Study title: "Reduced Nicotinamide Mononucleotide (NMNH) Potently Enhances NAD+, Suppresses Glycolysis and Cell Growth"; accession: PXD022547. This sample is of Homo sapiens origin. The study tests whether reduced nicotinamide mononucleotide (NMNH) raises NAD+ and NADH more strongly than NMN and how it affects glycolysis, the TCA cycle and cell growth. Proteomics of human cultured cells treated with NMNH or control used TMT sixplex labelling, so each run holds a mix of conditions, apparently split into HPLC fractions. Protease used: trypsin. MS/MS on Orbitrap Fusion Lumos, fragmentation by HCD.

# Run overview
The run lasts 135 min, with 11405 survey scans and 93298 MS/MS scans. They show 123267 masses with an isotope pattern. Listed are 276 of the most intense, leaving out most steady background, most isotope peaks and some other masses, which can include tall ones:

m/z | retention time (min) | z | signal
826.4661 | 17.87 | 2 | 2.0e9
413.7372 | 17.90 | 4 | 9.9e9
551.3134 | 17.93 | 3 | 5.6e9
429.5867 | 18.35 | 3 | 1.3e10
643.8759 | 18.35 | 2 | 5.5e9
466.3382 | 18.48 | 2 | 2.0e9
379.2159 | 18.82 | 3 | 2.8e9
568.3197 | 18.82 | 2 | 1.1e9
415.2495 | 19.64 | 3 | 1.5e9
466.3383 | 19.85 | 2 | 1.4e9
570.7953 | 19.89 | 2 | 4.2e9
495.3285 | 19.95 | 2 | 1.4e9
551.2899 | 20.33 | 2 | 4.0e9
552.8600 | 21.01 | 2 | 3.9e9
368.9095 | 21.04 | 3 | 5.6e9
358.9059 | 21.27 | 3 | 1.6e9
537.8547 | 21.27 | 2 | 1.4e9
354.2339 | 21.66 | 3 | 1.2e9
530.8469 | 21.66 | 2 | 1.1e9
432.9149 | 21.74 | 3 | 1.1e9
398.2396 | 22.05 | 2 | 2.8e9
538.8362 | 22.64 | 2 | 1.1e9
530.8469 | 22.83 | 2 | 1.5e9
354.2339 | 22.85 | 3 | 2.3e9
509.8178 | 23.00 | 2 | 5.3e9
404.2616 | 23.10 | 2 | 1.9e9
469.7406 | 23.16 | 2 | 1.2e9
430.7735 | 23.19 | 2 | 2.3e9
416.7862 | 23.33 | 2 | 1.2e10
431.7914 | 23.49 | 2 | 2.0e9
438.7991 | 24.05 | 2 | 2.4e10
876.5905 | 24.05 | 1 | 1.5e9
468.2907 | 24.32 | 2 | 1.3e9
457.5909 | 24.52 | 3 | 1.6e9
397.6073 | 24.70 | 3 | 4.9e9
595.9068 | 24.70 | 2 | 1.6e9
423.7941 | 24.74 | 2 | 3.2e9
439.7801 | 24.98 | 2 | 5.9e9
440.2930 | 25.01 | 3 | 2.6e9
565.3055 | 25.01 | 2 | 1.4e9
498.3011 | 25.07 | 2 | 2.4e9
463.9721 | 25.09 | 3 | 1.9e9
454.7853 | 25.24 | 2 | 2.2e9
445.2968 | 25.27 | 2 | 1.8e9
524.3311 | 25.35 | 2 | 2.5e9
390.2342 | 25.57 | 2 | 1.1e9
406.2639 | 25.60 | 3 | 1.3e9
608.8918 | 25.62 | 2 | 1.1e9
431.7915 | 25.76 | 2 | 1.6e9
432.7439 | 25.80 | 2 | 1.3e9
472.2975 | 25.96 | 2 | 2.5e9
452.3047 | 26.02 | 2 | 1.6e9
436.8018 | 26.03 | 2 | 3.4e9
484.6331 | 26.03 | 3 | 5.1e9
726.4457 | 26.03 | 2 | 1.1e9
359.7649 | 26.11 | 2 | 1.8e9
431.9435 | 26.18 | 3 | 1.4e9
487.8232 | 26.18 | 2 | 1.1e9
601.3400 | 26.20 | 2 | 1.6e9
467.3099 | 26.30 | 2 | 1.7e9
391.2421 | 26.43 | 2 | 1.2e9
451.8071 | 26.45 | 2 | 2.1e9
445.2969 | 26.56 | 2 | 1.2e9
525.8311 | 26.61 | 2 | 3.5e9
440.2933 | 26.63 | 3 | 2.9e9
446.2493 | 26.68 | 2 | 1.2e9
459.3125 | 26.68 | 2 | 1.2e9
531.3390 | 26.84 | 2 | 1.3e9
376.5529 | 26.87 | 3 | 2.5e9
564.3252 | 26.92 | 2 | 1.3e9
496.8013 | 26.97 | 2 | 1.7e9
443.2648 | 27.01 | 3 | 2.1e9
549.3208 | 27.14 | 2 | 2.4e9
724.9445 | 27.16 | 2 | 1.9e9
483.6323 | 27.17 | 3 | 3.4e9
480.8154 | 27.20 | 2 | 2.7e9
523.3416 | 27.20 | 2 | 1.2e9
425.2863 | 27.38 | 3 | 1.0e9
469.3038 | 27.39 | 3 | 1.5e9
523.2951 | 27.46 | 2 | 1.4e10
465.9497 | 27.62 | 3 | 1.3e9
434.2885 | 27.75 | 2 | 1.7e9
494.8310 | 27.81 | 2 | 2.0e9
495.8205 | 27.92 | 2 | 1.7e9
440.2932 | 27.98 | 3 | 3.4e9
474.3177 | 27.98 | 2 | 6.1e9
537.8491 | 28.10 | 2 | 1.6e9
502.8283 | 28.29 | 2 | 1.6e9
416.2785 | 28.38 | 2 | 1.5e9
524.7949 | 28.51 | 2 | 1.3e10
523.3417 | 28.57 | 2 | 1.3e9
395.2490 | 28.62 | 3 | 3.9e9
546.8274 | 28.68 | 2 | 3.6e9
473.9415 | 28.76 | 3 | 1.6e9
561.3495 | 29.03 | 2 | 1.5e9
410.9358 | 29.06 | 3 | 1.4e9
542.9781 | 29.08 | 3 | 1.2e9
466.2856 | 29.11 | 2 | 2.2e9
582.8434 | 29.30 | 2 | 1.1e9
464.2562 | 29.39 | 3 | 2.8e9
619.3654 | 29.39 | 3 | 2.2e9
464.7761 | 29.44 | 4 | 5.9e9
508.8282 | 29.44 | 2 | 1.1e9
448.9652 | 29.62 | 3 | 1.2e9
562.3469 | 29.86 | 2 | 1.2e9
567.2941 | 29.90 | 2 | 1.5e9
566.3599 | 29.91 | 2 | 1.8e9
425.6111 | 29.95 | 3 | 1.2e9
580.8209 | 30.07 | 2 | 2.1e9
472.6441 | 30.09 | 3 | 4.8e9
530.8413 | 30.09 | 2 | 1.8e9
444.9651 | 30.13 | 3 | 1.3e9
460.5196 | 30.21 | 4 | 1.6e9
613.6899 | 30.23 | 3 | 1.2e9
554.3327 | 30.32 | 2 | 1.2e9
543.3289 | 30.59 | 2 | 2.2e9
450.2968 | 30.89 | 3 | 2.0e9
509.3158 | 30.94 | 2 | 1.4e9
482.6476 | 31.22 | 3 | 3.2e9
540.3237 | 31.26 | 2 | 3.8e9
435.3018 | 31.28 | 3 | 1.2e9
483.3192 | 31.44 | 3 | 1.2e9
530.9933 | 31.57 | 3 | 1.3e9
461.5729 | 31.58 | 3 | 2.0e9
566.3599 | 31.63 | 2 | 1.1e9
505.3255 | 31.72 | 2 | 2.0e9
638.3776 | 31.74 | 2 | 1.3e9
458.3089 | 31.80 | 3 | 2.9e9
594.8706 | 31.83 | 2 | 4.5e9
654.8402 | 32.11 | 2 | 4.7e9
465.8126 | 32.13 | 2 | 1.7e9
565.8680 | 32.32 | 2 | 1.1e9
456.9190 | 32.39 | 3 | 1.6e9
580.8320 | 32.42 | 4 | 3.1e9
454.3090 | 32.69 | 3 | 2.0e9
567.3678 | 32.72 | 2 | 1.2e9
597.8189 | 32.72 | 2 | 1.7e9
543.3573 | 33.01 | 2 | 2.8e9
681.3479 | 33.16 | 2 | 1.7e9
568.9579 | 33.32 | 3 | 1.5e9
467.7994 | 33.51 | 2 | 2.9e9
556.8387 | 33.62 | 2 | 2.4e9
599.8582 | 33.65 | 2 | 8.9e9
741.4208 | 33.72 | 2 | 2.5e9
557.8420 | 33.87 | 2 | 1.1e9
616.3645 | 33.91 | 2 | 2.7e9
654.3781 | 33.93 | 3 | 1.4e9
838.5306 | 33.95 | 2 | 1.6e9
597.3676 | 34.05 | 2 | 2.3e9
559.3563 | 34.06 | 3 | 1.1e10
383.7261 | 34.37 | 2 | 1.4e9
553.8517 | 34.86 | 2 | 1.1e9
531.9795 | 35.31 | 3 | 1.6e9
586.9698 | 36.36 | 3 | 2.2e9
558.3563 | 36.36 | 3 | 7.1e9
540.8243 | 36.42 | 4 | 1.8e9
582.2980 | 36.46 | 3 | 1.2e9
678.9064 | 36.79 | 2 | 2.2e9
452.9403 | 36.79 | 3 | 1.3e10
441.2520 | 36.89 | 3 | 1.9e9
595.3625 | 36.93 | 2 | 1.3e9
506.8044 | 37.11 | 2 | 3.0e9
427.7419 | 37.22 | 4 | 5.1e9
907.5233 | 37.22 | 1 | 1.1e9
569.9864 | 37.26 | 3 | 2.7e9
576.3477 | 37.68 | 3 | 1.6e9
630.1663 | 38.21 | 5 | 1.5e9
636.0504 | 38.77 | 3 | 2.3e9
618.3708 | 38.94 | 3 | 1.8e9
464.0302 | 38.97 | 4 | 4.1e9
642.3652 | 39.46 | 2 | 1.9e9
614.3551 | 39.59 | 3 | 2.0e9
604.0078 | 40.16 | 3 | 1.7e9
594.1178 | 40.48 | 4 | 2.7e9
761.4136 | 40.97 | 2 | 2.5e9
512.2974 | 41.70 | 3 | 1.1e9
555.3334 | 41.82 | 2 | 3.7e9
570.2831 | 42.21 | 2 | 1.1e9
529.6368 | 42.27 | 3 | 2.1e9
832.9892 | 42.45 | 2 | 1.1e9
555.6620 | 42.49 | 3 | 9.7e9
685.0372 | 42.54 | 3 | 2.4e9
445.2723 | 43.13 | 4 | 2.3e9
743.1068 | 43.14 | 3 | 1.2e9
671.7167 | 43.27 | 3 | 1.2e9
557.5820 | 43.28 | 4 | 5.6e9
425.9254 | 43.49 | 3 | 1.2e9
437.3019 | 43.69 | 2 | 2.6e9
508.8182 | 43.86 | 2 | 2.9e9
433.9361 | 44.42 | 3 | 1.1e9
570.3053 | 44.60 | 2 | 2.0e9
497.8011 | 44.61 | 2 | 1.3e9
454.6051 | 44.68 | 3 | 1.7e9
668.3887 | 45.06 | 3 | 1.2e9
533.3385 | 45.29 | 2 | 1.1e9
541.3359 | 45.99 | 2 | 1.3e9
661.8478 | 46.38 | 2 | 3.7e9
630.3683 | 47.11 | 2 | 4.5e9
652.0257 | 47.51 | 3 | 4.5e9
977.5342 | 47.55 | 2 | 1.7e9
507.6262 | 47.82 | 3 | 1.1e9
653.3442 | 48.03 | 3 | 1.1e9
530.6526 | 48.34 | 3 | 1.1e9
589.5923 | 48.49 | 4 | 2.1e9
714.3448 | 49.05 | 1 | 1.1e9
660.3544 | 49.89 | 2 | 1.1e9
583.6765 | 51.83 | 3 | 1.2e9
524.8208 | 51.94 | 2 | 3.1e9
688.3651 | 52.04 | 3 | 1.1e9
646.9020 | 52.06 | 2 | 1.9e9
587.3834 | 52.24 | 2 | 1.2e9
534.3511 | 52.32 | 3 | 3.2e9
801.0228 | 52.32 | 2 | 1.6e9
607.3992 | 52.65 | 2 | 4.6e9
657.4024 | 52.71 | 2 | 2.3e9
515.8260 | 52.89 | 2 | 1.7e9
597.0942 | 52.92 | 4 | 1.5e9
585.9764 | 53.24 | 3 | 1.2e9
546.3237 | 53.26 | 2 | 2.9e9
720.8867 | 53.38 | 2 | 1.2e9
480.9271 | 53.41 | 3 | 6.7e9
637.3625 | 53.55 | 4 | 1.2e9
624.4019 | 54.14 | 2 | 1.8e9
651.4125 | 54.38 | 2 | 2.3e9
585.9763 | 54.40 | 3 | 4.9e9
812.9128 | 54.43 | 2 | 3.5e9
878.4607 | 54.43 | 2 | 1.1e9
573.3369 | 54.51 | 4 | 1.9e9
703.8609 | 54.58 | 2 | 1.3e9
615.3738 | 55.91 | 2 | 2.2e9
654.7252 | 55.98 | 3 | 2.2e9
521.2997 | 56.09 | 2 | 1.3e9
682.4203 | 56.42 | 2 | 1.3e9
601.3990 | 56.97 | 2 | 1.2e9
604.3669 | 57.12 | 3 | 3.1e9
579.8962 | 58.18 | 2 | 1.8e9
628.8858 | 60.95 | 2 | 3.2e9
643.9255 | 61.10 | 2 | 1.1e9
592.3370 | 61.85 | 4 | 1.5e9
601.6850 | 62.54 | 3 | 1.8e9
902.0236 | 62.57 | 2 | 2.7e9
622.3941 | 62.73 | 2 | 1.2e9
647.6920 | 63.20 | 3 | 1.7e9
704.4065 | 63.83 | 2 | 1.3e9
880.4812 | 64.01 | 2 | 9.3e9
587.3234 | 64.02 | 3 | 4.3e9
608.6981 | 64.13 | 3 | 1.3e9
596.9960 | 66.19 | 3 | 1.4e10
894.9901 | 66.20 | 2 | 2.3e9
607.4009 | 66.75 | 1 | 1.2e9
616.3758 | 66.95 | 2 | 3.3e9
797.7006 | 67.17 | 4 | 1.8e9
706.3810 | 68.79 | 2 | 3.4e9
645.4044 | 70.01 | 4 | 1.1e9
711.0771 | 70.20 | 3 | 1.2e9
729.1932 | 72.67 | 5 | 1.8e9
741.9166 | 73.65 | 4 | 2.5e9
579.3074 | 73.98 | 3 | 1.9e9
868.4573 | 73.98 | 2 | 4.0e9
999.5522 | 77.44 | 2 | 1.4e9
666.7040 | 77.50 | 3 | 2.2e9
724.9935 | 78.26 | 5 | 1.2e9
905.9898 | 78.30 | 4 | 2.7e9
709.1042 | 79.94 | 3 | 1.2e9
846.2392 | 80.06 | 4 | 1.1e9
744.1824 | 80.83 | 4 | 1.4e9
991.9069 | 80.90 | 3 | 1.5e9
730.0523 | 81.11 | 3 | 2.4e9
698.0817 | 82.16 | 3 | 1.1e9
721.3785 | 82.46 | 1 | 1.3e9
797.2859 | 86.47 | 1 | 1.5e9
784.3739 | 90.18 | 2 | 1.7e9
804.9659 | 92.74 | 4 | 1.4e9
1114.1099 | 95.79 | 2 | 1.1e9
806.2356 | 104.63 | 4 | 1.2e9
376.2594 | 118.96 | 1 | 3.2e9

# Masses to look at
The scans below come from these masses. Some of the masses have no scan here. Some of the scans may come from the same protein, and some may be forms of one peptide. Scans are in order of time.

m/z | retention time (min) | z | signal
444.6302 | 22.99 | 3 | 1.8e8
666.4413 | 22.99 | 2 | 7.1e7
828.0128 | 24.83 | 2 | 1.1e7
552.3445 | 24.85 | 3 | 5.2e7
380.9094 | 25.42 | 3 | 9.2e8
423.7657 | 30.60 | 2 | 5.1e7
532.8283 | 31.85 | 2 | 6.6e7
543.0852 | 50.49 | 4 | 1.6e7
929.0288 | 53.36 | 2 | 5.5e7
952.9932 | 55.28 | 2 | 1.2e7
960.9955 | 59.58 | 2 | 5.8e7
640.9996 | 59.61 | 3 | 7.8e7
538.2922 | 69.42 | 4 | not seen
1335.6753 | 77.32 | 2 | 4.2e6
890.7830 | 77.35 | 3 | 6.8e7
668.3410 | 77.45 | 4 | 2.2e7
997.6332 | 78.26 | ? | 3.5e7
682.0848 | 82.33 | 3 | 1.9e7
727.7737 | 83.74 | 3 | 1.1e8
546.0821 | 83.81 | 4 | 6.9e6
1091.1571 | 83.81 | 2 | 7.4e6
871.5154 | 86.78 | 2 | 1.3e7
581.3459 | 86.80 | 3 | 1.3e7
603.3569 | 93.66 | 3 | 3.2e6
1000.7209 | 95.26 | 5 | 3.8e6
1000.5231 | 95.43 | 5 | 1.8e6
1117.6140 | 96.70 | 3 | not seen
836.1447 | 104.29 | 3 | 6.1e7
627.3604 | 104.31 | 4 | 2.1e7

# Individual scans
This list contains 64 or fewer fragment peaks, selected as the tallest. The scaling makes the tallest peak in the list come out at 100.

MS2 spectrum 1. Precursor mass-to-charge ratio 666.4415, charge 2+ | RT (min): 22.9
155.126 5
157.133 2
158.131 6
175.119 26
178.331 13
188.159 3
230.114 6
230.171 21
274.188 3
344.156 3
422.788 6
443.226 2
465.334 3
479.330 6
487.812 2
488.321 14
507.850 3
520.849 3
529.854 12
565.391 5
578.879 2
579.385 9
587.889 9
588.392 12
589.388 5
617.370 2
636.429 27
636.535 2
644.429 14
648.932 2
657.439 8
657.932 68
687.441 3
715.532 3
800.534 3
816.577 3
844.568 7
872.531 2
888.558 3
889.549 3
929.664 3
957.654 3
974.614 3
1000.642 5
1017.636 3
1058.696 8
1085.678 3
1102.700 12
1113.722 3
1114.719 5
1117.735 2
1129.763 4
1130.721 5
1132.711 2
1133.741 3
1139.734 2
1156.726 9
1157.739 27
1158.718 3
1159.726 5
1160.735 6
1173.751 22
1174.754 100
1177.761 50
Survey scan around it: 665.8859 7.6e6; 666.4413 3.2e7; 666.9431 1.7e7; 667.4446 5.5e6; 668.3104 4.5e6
Peptide call: K[TMT6plex]K[TMT6plex]EITVR 0.50 / [TMT6plex]-KK[TMT6plex]EITVR 0.15
The fragments leave the site open.
Fragment matches, taking the likeliest candidate: 175.119 y1, 274.188 y2, 488.321 y4, 617.370 y5, 974.614 y6, 487.812 y6^2, 715.532 b2, 844.568 b3, 957.654 b4, 479.330 b4^2, 1058.696 b5, 529.854 b5^2, 579.385 b6^2, 520.849 b5-H2O^2, 816.577 a3, 657.439 precursor-H2O^2, 657.932 precursor-NH3^2, 230.171 intact tag

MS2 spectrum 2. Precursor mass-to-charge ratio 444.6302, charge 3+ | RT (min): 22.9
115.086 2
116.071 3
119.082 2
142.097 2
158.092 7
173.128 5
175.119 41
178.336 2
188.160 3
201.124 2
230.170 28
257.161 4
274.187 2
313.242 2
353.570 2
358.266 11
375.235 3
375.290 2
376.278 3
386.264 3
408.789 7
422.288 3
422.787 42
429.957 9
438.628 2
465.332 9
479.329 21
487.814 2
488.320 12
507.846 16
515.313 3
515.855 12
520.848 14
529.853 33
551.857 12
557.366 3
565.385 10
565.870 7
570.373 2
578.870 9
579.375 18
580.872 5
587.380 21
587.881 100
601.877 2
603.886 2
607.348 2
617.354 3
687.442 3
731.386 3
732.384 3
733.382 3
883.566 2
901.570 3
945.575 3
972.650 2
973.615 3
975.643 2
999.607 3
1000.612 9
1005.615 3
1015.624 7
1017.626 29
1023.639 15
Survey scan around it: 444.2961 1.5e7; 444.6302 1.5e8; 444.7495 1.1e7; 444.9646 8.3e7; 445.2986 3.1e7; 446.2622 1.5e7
Peptide call: [TMT6plex]-KK[TMT6plex]EITVR 0.80 / K[TMT6plex]K[TMT6plex]EITVR 0.10
The fragments leave the site open.
Fragment matches, taking the likeliest candidate: 175.119 y1, 274.187 y2, 375.235 y3, 488.320 y4, 487.814 y6^2, 358.266 b1, 422.787 b3^2, 479.329 b4^2, 529.853 b5^2, 158.092 y1-NH3, 257.161 y2-NH3, 520.848 b5-H2O^2, 438.628 precursor-H2O^3, 230.170 intact tag

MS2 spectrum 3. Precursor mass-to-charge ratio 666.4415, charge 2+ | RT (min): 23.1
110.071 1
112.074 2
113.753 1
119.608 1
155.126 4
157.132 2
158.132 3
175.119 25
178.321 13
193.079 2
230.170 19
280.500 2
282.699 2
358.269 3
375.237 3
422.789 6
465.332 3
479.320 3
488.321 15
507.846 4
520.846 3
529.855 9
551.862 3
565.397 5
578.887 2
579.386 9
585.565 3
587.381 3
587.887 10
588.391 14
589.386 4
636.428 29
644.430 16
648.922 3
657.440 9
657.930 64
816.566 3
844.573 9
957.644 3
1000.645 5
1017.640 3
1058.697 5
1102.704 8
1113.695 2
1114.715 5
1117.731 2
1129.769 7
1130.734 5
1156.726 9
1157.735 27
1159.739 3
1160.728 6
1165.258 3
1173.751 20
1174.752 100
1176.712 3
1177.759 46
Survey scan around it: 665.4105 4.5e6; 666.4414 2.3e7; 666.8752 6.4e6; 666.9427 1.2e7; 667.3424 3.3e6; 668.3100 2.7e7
Peptide call: unidentified

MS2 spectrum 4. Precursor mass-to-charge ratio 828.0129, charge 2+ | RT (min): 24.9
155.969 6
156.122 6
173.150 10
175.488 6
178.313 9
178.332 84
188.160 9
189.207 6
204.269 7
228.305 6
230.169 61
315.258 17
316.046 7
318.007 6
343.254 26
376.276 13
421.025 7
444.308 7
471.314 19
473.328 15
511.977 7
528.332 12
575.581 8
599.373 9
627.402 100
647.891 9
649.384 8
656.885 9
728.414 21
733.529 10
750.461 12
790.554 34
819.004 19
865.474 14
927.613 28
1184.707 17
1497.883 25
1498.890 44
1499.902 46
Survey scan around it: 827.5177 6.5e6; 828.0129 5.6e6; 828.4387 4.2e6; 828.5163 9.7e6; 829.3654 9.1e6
Peptide call: [TMT6plex]-LQGAEHGK[TMT6plex]K[TMT6plex] 0.99
Fragment matches: 376.276 y1, 733.529 y2, 790.554 y3, 927.613 y4, 1184.707 y7, 656.885 y8^2, 343.254 b1, 471.314 b2, 528.332 b3, 599.373 b4, 728.414 b5, 865.474 b6, 647.891 y8-H2O^2, 315.258 a1, 819.004 precursor-H2O^2, 230.169 intact tag

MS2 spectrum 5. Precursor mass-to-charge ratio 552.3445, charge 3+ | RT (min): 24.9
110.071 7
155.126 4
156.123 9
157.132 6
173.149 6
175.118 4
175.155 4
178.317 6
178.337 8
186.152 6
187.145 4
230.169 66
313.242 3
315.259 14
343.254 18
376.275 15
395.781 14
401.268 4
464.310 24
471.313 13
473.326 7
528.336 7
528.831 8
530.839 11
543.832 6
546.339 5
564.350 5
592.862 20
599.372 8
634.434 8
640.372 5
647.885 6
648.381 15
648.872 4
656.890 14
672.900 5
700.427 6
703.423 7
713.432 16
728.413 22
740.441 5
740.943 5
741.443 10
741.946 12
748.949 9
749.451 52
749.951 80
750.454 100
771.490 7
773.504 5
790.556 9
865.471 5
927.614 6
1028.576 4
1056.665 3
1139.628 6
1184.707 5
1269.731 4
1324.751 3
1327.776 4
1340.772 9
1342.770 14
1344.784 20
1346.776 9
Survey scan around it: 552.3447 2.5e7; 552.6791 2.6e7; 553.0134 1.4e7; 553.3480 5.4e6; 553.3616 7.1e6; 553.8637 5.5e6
Same neutral mass as scan 4, in a different charge state and at about the same time. Recurring here: scan 4's b4, b5, b6, y1, y3, y4, y7 and y8^2.
Peptide call: [TMT6plex]-LQGAEHGK[TMT6plex]K[TMT6plex] 0.99
Fragment matches: 376.275 y1, 790.556 y3, 395.781 y3^2, 927.614 y4, 464.310 y4^2, 1056.665 y5, 528.831 y5^2, 564.350 y6^2, 1184.707 y7, 592.862 y7^2, 656.890 y8^2, 343.254 b1, 471.313 b2, 528.336 b3, 599.372 b4, 728.413 b5, 865.471 b6, 647.885 y8-H2O^2, 648.381 y8-NH3^2, 315.259 a1, 546.339 precursor-H2O^3, 110.071 Imm-H, 230.169 intact tag

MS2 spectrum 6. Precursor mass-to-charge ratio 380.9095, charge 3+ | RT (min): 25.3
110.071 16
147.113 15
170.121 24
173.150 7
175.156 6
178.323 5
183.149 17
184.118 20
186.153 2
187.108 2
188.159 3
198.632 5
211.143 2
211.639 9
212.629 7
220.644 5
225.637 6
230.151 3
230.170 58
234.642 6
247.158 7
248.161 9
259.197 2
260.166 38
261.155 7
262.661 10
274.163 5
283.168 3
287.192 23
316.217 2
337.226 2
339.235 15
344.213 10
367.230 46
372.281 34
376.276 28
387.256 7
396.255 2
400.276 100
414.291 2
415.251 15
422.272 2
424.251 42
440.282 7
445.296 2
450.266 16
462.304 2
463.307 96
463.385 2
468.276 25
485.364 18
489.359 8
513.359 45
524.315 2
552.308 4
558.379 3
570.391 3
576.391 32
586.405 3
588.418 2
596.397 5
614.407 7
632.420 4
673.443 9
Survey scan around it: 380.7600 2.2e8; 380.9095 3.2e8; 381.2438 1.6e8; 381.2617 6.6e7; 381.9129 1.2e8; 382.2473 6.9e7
Peptide call: no reliable match

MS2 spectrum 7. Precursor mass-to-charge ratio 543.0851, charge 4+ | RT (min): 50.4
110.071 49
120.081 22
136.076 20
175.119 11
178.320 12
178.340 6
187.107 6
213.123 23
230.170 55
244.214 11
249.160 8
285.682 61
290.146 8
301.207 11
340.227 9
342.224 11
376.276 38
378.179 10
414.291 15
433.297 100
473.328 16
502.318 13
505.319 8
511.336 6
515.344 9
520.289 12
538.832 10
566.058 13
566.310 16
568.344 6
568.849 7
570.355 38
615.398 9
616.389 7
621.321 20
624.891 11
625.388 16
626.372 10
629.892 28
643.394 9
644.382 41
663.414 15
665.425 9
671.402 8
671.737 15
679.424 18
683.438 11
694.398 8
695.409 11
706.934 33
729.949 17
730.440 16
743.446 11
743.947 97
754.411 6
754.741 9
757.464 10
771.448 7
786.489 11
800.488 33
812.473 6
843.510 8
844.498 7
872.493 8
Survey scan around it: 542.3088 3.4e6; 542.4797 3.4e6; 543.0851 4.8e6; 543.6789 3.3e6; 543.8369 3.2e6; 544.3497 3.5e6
Peptide call: [TMT6plex]-AIETLSGK[TMT6plex]VELHGK[TMT6plex] 0.99
Fragment matches: 376.276 y1, 433.297 y2, 570.355 y3, 285.682 y3^2, 683.438 y4, 342.224 y4^2, 663.414 y8^2, 706.934 y9^2, 301.207 b1, 414.291 b2, 644.382 b4, 757.464 b5, 844.498 b6, 629.892 b8^2, 679.424 b9^2, 743.947 b10^2, 800.488 b11^2, 665.425 y4-H2O, 626.372 b4-H2O, 515.344 a3, 616.389 a4, 538.832 precursor-NH3^4, 502.318 int SGK[TMT6plex], 615.398 int LSGK[TMT6plex], 643.394 int GK[TMT6plex]VE, 110.071 Imm-H, 230.170 intact tag

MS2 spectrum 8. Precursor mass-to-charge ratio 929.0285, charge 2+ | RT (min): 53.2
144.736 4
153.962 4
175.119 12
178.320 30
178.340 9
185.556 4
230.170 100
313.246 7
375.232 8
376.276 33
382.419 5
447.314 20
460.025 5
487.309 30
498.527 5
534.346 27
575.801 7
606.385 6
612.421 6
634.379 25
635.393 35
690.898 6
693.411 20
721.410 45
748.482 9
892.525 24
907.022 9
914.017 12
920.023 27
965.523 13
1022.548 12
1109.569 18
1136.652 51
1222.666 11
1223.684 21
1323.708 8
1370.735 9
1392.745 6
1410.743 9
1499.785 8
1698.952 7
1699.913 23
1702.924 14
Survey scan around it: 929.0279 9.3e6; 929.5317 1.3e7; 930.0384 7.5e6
Peptide call: [TMT6plex]-QGSILYSMLTSAK[TMT6plex] 0.90
Fragment matches: 376.276 y1, 447.314 y2, 534.346 y3, 635.393 y4, 748.482 y5, 1109.569 b8, 1222.666 b9, 1323.708 b10, 1410.743 b11, 1392.745 b11-H2O, 920.023 precursor-H2O^2, 230.170 intact tag

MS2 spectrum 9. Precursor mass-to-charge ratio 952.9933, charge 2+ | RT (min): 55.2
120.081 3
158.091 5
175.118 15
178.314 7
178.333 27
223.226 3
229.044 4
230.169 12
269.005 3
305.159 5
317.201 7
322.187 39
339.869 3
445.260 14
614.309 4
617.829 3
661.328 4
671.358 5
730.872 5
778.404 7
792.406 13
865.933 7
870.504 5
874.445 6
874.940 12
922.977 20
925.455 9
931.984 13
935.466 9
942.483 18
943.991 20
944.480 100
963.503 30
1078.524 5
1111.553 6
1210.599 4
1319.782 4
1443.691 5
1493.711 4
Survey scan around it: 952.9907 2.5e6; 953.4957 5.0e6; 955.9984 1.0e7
Peptide call: [TMT6plex]-SQPERDWVLNEFR 0.99
Fragment matches: 175.118 y1, 322.187 y2, 963.503 y7, 1078.524 y8, 617.829 y9^2, 730.872 y11^2, 317.201 b1, 445.260 b2, 671.358 b4, 942.483 b6, 614.309 b8^2, 792.406 b11^2, 865.933 b12^2, 158.091 y1-NH3, 305.159 y2-NH3, 661.328 y5-NH3, 1443.691 y11-NH3, 925.455 b6-NH3, 1111.553 b7-NH3, 1210.599 b8-NH3, 943.991 precursor-H2O^2, 944.480 precursor-NH3^2, 120.081 Imm-F, 230.169 intact tag

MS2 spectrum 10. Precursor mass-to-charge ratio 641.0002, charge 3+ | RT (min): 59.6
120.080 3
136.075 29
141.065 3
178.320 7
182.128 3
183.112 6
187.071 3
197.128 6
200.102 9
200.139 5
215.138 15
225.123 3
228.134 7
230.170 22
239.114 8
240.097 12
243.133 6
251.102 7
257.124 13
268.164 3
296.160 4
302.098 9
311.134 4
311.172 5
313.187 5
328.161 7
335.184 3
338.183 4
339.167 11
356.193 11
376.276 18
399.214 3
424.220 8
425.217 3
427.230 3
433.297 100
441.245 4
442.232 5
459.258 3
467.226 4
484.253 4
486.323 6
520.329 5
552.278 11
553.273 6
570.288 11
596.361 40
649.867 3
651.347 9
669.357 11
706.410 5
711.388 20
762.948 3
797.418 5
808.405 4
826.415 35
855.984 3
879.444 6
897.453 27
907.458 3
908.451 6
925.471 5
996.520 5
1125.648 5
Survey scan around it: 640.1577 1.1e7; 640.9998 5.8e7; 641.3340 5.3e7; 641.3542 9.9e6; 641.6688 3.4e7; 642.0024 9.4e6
Peptide call: ELAQQVQQVADDYGK[TMT6plex] 0.99
Fragment matches: 376.276 y1, 433.297 y2, 596.361 y3, 711.388 y4, 826.415 y5, 897.453 y6, 996.520 y7, 243.133 b2, 442.232 b4, 570.288 b5, 669.357 b6, 797.418 b7, 925.471 b8, 808.405 y5-H2O, 879.444 y6-H2O, 225.123 b2-H2O, 296.160 b3-H2O, 424.220 b4-H2O, 552.278 b5-H2O, 651.347 b6-H2O, 907.458 b8-H2O, 908.451 b8-NH3, 215.138 a2, 187.071 int AD, 200.102 int AQ, 200.139 int QV-CO, 228.134 int QV, 257.124 int QQ, 302.098 int ADD, 313.187 int LAQ, 328.161 int AQQ, 356.193 int QQV, 427.230 int AQQV, 441.245 int LAQQ, 484.253 int QQVQ, 136.075 Imm-Y, 230.170 intact tag

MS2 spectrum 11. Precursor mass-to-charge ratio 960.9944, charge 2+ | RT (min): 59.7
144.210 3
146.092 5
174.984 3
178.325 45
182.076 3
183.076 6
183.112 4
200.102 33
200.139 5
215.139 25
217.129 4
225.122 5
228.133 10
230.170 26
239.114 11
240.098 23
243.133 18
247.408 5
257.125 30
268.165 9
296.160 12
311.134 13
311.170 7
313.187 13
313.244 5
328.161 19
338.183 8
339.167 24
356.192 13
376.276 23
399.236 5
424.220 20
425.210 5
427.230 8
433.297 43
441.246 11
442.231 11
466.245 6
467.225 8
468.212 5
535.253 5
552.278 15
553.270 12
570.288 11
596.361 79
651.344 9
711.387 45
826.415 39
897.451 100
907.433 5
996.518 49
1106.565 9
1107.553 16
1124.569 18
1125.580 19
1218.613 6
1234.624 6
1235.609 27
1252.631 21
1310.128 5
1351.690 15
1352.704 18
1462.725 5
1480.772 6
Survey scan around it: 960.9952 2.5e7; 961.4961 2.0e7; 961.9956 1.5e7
Same neutral mass as scan 10, in a different charge state and at about the same time. The peaks in common include scan 10's b5, y1, y2, y3, y4, y5, y6 and y7.
Peptide call: ELAQQVQQVADDYGK[TMT6plex] 0.99
Fragment matches: 376.276 y1, 433.297 y2, 596.361 y3, 711.387 y4, 826.415 y5, 897.451 y6, 996.518 y7, 1124.569 y8, 1252.631 y9, 243.133 b2, 442.231 b4, 570.288 b5, 1106.565 y8-H2O, 1107.553 y8-NH3, 1234.624 y9-H2O, 1235.609 y9-NH3, 1462.725 y11-NH3, 225.122 b2-H2O, 296.160 b3-H2O, 424.220 b4-H2O, 552.278 b5-H2O, 651.344 b6-H2O, 215.139 a2, 200.102 int AQ, 200.139 int QV-CO, 228.133 int QV, 257.125 int QQ, 313.187 int LAQ, 328.161 int AQQ, 356.192 int QQV, 427.230 int AQQV, 441.246 int LAQQ, 230.170 intact tag, 1125.580 y8 M+1

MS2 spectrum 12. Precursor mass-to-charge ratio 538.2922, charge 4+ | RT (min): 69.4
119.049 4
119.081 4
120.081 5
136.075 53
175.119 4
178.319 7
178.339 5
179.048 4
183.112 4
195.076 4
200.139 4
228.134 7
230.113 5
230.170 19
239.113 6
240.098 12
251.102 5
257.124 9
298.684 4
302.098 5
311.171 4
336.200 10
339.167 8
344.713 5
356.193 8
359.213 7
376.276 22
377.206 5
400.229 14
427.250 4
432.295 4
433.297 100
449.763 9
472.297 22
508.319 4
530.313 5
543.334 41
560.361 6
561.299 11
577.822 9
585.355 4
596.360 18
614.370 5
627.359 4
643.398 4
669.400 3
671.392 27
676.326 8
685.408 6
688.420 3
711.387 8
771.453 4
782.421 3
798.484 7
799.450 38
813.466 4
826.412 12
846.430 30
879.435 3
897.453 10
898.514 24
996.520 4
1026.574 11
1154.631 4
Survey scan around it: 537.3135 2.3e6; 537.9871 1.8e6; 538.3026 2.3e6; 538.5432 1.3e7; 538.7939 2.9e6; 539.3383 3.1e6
Relative to scan 10, the neutral mass is about 229.16 Da heavier. The peaks in common include that scan's y1, y2, y3, y4, y5, y6 and y7. Moved by the same mass: that scan's b2 to 472.297, b4 to 671.392, b5 to 799.450, b6 to 898.514, b7 to 1026.574.
Peptide call: [TMT6plex]-ELAQQVQQVADDYGK[TMT6plex] 0.99
Fragment matches: 376.276 y1, 433.297 y2, 596.360 y3, 298.684 y3^2, 711.387 y4, 356.193 y4^2, 826.412 y5, 897.453 y6, 996.520 y7, 359.213 b1, 472.297 b2, 543.334 b3, 671.392 b4, 799.450 b5, 898.514 b6, 1026.574 b7, 1154.631 b8, 879.435 y6-H2O, 782.421 b5-NH3, 643.398 a4, 771.453 a5, 200.139 int QV-CO, 228.134 int QV, 257.124 int QQ, 302.098 int ADD, 136.075 Imm-Y, 230.170 intact tag

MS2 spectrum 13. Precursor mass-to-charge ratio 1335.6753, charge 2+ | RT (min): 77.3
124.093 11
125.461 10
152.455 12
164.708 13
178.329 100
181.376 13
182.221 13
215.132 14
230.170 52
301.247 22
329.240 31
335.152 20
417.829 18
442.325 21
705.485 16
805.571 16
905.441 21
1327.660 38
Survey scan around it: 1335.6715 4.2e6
Peptide call: [TMT6plex]-VLSEC[Carbamidomethyl]SPLMNDIFNK[TMT6plex]EC[Carbamidomethyl]R 0.60
Fragment matches: 335.152 y2, 329.240 b1, 442.325 b2, 301.247 a1, 230.170 intact tag

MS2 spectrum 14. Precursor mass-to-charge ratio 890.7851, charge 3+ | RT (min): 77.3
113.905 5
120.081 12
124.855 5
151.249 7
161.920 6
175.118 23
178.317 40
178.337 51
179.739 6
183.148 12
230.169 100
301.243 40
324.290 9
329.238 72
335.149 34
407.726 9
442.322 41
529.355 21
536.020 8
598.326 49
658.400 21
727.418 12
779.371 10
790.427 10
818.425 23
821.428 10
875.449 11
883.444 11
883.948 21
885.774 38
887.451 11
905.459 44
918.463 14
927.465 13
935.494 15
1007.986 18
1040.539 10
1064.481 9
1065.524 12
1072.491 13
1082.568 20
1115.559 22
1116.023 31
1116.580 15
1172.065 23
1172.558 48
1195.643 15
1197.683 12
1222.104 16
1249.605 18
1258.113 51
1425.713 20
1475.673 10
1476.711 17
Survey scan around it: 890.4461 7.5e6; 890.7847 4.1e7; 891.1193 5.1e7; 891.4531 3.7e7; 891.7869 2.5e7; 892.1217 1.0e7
Peptide call: [TMT6plex]-VLSEC[Carbamidomethyl]SPLMNDIFNK[TMT6plex]EC[Carbamidomethyl]R 0.99
Fragment matches: 175.118 y1, 335.149 y2, 935.494 y5, 1082.568 y6, 1195.643 y7, 598.326 y7^2, 883.444 y12^2, 329.238 b1, 442.322 b2, 529.355 b3, 658.400 b4, 818.425 b5, 905.459 b6, 918.463 y5-NH3, 1065.524 y6-NH3, 887.451 b6-H2O, 301.243 a1, 790.427 a5, 120.081 Imm-F, 230.169 intact tag, 883.948 y12^2 M+1

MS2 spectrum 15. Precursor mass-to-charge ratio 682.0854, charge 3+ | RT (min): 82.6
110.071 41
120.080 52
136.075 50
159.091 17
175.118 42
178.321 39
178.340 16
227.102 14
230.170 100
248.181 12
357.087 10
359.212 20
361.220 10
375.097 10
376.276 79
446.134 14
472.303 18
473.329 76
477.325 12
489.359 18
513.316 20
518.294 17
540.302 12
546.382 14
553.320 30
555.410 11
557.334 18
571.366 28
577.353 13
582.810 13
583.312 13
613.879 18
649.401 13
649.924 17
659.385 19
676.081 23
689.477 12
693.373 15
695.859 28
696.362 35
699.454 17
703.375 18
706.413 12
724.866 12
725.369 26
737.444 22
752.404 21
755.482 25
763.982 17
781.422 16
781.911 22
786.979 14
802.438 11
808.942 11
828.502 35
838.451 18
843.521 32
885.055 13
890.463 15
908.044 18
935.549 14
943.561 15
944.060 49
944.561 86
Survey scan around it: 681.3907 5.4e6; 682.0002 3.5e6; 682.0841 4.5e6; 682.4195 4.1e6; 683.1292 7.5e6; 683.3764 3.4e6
Peptide call: [TMT6plex]-ELVLAVSK[TMT6plex]VEELTR 0.99
Fragment matches: 175.118 y1, 518.294 y4, 737.444 y11^2, 786.979 y12^2, 843.521 y13^2, 359.212 b1, 571.366 b3, 755.482 b5, 649.924 b8^2, 699.454 b9^2, 763.982 b10^2, 828.502 b11^2, 676.081 precursor-H2O^3, 230.170 intact tag

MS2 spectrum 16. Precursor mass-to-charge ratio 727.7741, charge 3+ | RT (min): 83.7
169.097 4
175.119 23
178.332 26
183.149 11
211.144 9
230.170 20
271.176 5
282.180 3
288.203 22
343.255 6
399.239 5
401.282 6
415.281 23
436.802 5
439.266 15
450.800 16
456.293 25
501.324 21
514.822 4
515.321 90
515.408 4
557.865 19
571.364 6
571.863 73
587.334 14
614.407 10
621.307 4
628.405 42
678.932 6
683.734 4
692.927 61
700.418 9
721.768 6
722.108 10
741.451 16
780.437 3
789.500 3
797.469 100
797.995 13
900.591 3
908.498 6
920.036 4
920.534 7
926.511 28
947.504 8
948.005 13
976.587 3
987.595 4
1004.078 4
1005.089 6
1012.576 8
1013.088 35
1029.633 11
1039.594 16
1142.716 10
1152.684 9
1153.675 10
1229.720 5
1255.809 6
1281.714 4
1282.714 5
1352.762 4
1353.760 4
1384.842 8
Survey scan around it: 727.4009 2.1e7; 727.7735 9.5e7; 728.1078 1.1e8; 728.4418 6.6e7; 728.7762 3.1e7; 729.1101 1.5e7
Peptide call: [TMT6plex]-LK[TMT6plex]EAELLEPLMPAIR 0.99
Fragment matches: 175.119 y1, 288.203 y2, 456.293 y4, 587.334 y5, 700.418 y6, 797.469 y7, 399.239 y7^2, 926.511 y8, 1039.594 y9, 1152.684 y10, 1281.714 y11, 1352.762 y12, 920.036 y14^2, 343.255 b1, 415.281 b3^2, 900.591 b4, 450.800 b4^2, 1029.633 b5, 515.321 b5^2, 1142.716 b6, 571.863 b6^2, 1255.809 b7, 628.405 b7^2, 1384.842 b8, 692.927 b8^2, 741.451 b9^2, 797.995 b10^2, 271.176 y2-NH3, 439.266 y4-NH3, 780.437 y7-NH3, 908.498 y8-H2O, 721.768 precursor-H2O^3, 722.108 precursor-NH3^3, 169.097 int PA, 183.149 int PL-CO, 211.144 int PL, 282.180 int PAI, 230.170 intact tag, 920.534 y14^2 M+1, 1282.714 y11 M+1, 1353.760 y12 M+1

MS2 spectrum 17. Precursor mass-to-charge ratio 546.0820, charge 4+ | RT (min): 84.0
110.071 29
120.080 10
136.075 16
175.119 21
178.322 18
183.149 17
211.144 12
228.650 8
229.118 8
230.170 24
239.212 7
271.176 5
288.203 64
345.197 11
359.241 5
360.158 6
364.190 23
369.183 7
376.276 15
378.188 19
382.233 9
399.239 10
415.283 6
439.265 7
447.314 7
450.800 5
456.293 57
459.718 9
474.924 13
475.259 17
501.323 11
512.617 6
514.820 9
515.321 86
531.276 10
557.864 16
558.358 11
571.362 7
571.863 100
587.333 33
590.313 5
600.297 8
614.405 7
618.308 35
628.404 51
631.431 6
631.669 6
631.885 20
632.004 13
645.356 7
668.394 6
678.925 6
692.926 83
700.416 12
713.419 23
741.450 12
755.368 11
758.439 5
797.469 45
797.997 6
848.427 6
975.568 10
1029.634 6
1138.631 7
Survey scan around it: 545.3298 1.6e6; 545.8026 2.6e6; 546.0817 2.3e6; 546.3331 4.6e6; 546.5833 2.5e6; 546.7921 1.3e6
The same neutral mass as scan 16, at another charge and at about the same time. The peaks in common include scan 16's b10^2, y1, y2, y4, y5, y6, y7 and y7^2.
Peptide call: [TMT6plex]-LK[TMT6plex]EAELLEPLMPAIR 0.99
Fragment matches: 175.119 y1, 288.203 y2, 359.241 y3, 456.293 y4, 228.650 y4^2, 587.333 y5, 700.416 y6, 797.469 y7, 399.239 y7^2, 415.283 b3^2, 450.800 b4^2, 1029.634 b5, 515.321 b5^2, 571.863 b6^2, 628.404 b7^2, 692.926 b8^2, 741.450 b9^2, 797.997 b10^2, 271.176 y2-NH3, 439.265 y4-NH3, 183.149 int PL-CO, 211.144 int PL, 230.170 intact tag
Likely co-fragmented peptide: [TMT6plex]-DWSHYFK[TMT6plex]IIEDLR, 4+, precursor 545.80. Ions: 531.276 b2, 618.308 b3, 645.356 y5, 755.368 b4, 758.439 y6

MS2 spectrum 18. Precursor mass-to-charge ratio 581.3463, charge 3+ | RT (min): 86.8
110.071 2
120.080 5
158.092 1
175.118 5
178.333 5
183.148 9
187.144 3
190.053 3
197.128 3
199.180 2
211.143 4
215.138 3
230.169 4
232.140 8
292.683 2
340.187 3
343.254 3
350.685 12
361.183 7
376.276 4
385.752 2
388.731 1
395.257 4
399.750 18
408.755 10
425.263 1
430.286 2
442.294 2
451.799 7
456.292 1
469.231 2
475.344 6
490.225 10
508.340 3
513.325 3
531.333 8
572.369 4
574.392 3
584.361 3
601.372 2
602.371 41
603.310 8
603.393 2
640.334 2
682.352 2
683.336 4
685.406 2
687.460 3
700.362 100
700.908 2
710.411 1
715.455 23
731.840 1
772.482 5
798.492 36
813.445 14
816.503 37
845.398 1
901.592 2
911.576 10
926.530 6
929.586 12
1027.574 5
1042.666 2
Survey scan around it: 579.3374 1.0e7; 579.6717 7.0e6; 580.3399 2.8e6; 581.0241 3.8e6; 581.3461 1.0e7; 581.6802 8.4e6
Peptide call: [TMT6plex]-LSTAITLLPLEEGR 0.99
Fragment matches: 175.118 y1, 232.140 y2, 361.183 y3, 490.225 y4, 603.310 y5, 700.362 y6, 350.685 y6^2, 813.445 y7, 926.530 y8, 1027.574 y9, 343.254 b1, 430.286 b2, 531.333 b3, 602.371 b4, 715.455 b5, 816.503 b6, 929.586 b7, 1042.666 b8, 158.092 y1-NH3, 682.352 y6-H2O, 683.336 y6-NH3, 513.325 b3-H2O, 584.361 b4-H2O, 798.492 b6-H2O, 911.576 b7-H2O, 687.460 a5, 901.592 a7, 183.148 int LP-CO, 187.144 int IT-CO, 197.128 int IT-H2O, 211.143 int LP, 215.138 int IT, 340.187 int PLE, 469.231 int PLEE, 230.169 intact tag

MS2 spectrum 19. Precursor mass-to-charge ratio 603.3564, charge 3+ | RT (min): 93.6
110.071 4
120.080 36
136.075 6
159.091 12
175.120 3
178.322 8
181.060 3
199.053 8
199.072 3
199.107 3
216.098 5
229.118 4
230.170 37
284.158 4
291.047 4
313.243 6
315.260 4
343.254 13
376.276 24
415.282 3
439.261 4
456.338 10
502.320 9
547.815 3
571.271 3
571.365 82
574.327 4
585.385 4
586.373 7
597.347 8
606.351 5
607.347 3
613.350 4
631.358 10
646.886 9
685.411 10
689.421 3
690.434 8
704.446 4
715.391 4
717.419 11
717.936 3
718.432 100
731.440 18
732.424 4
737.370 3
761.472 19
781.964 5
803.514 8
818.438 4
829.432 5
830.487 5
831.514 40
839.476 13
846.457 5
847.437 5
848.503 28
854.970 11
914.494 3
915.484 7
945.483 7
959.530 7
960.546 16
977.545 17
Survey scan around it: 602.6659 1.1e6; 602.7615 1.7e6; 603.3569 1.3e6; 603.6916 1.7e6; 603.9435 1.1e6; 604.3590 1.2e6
Peptide call: [TMT6plex]-LIDFLESGK[TMT6plex]TNL 0.99
Fragment matches: 704.446 y4, 761.472 y5, 848.503 y6, 977.545 y7, 343.254 b1, 456.338 b2, 571.365 b3, 718.432 b4, 831.514 b5, 731.440 b9^2, 781.964 b10^2, 229.118 y2-NH3, 830.487 y6-H2O, 959.530 y7-H2O, 315.260 a1, 690.434 a4, 597.347 precursor-H2O^3, 216.098 int TN, 502.320 int SGK[TMT6plex], 631.358 int ESGK[TMT6plex], 120.080 Imm-F, 230.170 intact tag

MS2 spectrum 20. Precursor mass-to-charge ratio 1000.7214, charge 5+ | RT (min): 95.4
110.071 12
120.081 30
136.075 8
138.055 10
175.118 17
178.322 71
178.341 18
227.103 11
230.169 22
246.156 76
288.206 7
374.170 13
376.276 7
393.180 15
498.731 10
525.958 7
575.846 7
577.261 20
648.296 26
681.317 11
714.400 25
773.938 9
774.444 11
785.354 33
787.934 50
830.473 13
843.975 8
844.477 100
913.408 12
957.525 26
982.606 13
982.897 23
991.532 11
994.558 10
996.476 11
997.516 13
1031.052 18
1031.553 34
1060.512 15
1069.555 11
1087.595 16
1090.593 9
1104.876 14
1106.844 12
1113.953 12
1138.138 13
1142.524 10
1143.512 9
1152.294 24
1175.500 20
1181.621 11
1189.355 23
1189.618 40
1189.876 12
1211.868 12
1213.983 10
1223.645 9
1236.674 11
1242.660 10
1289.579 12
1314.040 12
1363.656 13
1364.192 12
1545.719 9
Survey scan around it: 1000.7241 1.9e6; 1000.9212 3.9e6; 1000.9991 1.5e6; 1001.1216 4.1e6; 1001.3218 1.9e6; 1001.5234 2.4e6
Peptide call: [TMT6plex]-LYGEK[TMT6plex]TYNFLPEFLVSTQK[TMT6plex]TYGADLASVDFQHASEDAR isolated at M+1 0.90
Fragment matches: 175.118 y1, 246.156 y2, 577.261 y5, 648.296 y6, 785.354 y7, 393.180 y7^2, 913.408 y8, 1175.500 y10, 681.317 y12^2, 1545.719 y14, 1363.656 y23^2, 575.846 b6^2, 714.400 b8^2, 787.934 b9^2, 844.477 b10^2, 957.525 b12^2, 1031.052 b13^2, 1087.595 b14^2, 982.897 b19^3, 227.103 int PE, 374.170 int PEF, 110.071 Imm-H, 120.081 Imm-F, 136.075 Imm-Y, 230.169 intact tag, 1031.553 b13^2 M+1

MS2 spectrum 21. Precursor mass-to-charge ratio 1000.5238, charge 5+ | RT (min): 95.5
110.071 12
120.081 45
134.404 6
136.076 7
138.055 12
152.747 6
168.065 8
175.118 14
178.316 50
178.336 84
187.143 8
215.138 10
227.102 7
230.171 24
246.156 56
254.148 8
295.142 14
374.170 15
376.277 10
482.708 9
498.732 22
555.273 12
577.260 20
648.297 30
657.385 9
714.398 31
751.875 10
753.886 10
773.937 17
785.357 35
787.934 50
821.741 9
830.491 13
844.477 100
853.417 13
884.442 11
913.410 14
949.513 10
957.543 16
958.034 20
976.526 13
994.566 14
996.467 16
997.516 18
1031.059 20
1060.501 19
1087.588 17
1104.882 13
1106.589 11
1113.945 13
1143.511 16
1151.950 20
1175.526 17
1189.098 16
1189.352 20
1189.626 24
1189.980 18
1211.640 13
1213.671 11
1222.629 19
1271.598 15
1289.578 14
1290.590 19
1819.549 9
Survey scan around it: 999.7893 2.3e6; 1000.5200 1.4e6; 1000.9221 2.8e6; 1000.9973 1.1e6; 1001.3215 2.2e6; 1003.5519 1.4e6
Peptide call: [TMT6plex]-LYGEK[TMT6plex]TYNFLPEFLVSTQK[TMT6plex]TYGADLASVDFQHASEDAR 0.90
Fragment matches: 175.118 y1, 246.156 y2, 577.260 y5, 648.297 y6, 785.357 y7, 913.410 y8, 1060.501 y9, 1175.526 y10, 657.385 b7^2, 714.398 b8^2, 787.934 b9^2, 844.477 b10^2, 957.543 b12^2, 1031.059 b13^2, 1087.588 b14^2, 1151.950 b24^3, 227.102 int PE, 374.170 int PEF, 110.071 Imm-H, 120.081 Imm-F, 136.076 Imm-Y, 230.171 intact tag

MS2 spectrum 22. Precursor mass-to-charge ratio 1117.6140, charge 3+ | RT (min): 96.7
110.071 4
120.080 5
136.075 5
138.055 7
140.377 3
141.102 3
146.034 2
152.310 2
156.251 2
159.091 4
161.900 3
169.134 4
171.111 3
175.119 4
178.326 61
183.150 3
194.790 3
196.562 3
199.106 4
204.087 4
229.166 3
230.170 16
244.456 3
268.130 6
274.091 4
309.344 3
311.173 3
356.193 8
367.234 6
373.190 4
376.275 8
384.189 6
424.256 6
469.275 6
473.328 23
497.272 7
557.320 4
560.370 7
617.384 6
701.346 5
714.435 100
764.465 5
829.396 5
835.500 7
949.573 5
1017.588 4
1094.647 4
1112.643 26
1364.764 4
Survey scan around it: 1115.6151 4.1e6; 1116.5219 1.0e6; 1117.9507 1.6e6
Peptide call: LGGQLPVVAISLSEYPASGALSQPTSIPGSPK[TMT6plex] 0.90
Fragment matches: 376.275 y1, 473.328 y2, 560.370 y3, 617.384 y4, 714.435 y5, 1112.643 y9, 171.111 b2, 356.193 b4, 469.275 b5, 764.465 b8, 835.500 b9, 1364.764 b14, 1094.647 y9-H2O, 199.106 int PT, 367.234 int PVVA, 384.189 int PASGA, 497.272 int PASGAL, 136.075 Imm-Y, 230.170 intact tag

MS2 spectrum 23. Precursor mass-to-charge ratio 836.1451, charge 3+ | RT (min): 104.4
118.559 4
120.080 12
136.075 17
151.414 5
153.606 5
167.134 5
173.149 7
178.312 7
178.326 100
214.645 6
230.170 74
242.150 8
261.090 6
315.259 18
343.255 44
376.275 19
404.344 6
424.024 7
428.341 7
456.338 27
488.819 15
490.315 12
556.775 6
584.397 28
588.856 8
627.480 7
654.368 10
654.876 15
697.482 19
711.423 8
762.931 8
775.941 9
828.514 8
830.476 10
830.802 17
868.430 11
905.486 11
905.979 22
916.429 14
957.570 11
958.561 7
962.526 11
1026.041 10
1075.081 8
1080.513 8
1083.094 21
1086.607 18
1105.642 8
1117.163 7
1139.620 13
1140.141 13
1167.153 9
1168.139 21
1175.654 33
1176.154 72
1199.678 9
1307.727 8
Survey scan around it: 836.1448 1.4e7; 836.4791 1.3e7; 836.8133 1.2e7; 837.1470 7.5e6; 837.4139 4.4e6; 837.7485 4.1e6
Peptide call: [TMT6plex]-LIQLMEEIMAEK[TMT6plex]ENK[TMT6plex] 0.99
Fragment matches: 376.275 y1, 490.315 y2, 488.819 y4^2, 1105.642 y5, 588.856 y6^2, 1307.727 y7, 654.368 y7^2, 905.486 y11^2, 1026.041 y13^2, 343.255 b1, 456.338 b2, 584.397 b3, 697.482 b4, 828.514 b5, 957.570 b6, 1086.607 b7, 1199.678 b8, 315.259 a1, 428.341 a2, 830.476 precursor-NH3^3, 230.170 intact tag

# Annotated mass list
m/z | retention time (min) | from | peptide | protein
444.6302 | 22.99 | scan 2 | [TMT6plex]-KK[TMT6plex]EITVR (site uncertain) | DDX17
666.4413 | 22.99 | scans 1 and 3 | K[TMT6plex]K[TMT6plex]EITVR (only a guess) | DDX17, if the peptide is right
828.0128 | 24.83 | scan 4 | [TMT6plex]-LQGAEHGK[TMT6plex]K[TMT6plex] | DYNC1LI2
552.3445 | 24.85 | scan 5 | [TMT6plex]-LQGAEHGK[TMT6plex]K[TMT6plex] | DYNC1LI2
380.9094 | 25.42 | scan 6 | unknown | -
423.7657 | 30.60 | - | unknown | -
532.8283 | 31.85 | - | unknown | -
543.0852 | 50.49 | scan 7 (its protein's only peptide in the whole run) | [TMT6plex]-AIETLSGK[TMT6plex]VELHGK[TMT6plex] | IGF2BP2 (rests on one peptide)
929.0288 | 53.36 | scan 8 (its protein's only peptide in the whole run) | [TMT6plex]-QGSILYSMLTSAK[TMT6plex] | NR0B1 (rests on one peptide)
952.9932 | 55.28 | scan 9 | [TMT6plex]-SQPERDWVLNEFR | DDX17
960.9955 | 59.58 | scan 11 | ELAQQVQQVADDYGK[TMT6plex] | DDX17
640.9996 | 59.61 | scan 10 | ELAQQVQQVADDYGK[TMT6plex] | DDX17
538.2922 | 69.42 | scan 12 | [TMT6plex]-ELAQQVQQVADDYGK[TMT6plex] | DDX17
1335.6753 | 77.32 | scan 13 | [TMT6plex]-VLSEC[Carbamidomethyl]SPLMNDIFNK[TMT6plex]EC[Carbamidomethyl]R (uncertain) | COPB1, if the peptide is right
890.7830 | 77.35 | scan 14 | [TMT6plex]-VLSEC[Carbamidomethyl]SPLMNDIFNK[TMT6plex]EC[Carbamidomethyl]R | COPB1
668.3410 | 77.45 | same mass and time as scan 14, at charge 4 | [TMT6plex]-VLSEC[Carbamidomethyl]SPLMNDIFNK[TMT6plex]EC[Carbamidomethyl]R | COPB1
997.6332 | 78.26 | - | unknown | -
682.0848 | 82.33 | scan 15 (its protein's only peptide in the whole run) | [TMT6plex]-ELVLAVSK[TMT6plex]VEELTR | TP53BP2 (rests on one peptide)
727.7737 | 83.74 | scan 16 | [TMT6plex]-LK[TMT6plex]EAELLEPLMPAIR | COPB1
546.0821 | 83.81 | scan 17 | [TMT6plex]-LK[TMT6plex]EAELLEPLMPAIR | COPB1
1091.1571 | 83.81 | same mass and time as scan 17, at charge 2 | [TMT6plex]-LK[TMT6plex]EAELLEPLMPAIR | COPB1
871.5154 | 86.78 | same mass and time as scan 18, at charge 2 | [TMT6plex]-LSTAITLLPLEEGR | PHLDB1
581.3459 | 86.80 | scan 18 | [TMT6plex]-LSTAITLLPLEEGR | PHLDB1
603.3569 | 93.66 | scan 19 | [TMT6plex]-LIDFLESGK[TMT6plex]TNL | DDX17
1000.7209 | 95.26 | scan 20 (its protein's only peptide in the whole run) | [TMT6plex]-LYGEK[TMT6plex]TYNFLPEFLVSTQK[TMT6plex]TYGADLASVDFQHASEDAR isolated at M+1 | SERPINB1 (rests on one peptide)
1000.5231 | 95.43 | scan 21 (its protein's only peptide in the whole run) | [TMT6plex]-LYGEK[TMT6plex]TYNFLPEFLVSTQK[TMT6plex]TYGADLASVDFQHASEDAR | SERPINB1 (rests on one peptide)
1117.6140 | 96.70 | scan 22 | LGGQLPVVAISLSEYPASGALSQPTSIPGSPK[TMT6plex] | PHLDB1
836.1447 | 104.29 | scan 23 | [TMT6plex]-LIQLMEEIMAEK[TMT6plex]ENK[TMT6plex] | DDX17
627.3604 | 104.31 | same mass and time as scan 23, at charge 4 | [TMT6plex]-LIQLMEEIMAEK[TMT6plex]ENK[TMT6plex] | DDX17

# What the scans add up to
- Scans 2, 9, 10, 11, 12, 19 and 23: 5 peptides of Probable ATP-dependent RNA helicase DDX17 (DDX17, Q92841). These scans cover residues 155-161, 255-269, 305-316, 406-420 and 453-465 of its 729 residues. Scan 1 may belong here too.
- Scans 14, 16 and 17: 2 peptides of Coatomer subunit beta (COPB1, P53618). These scans cover residues 127-141 and 619-636 of its 953 residues. Scan 13 may belong here too.
- Scans 18 and 22: 2 peptides of Pleckstrin homology-like domain family B member 1 (PHLDB1, Q86UU1). These scans cover residues 50-63 and 352-383 of its 1377 residues.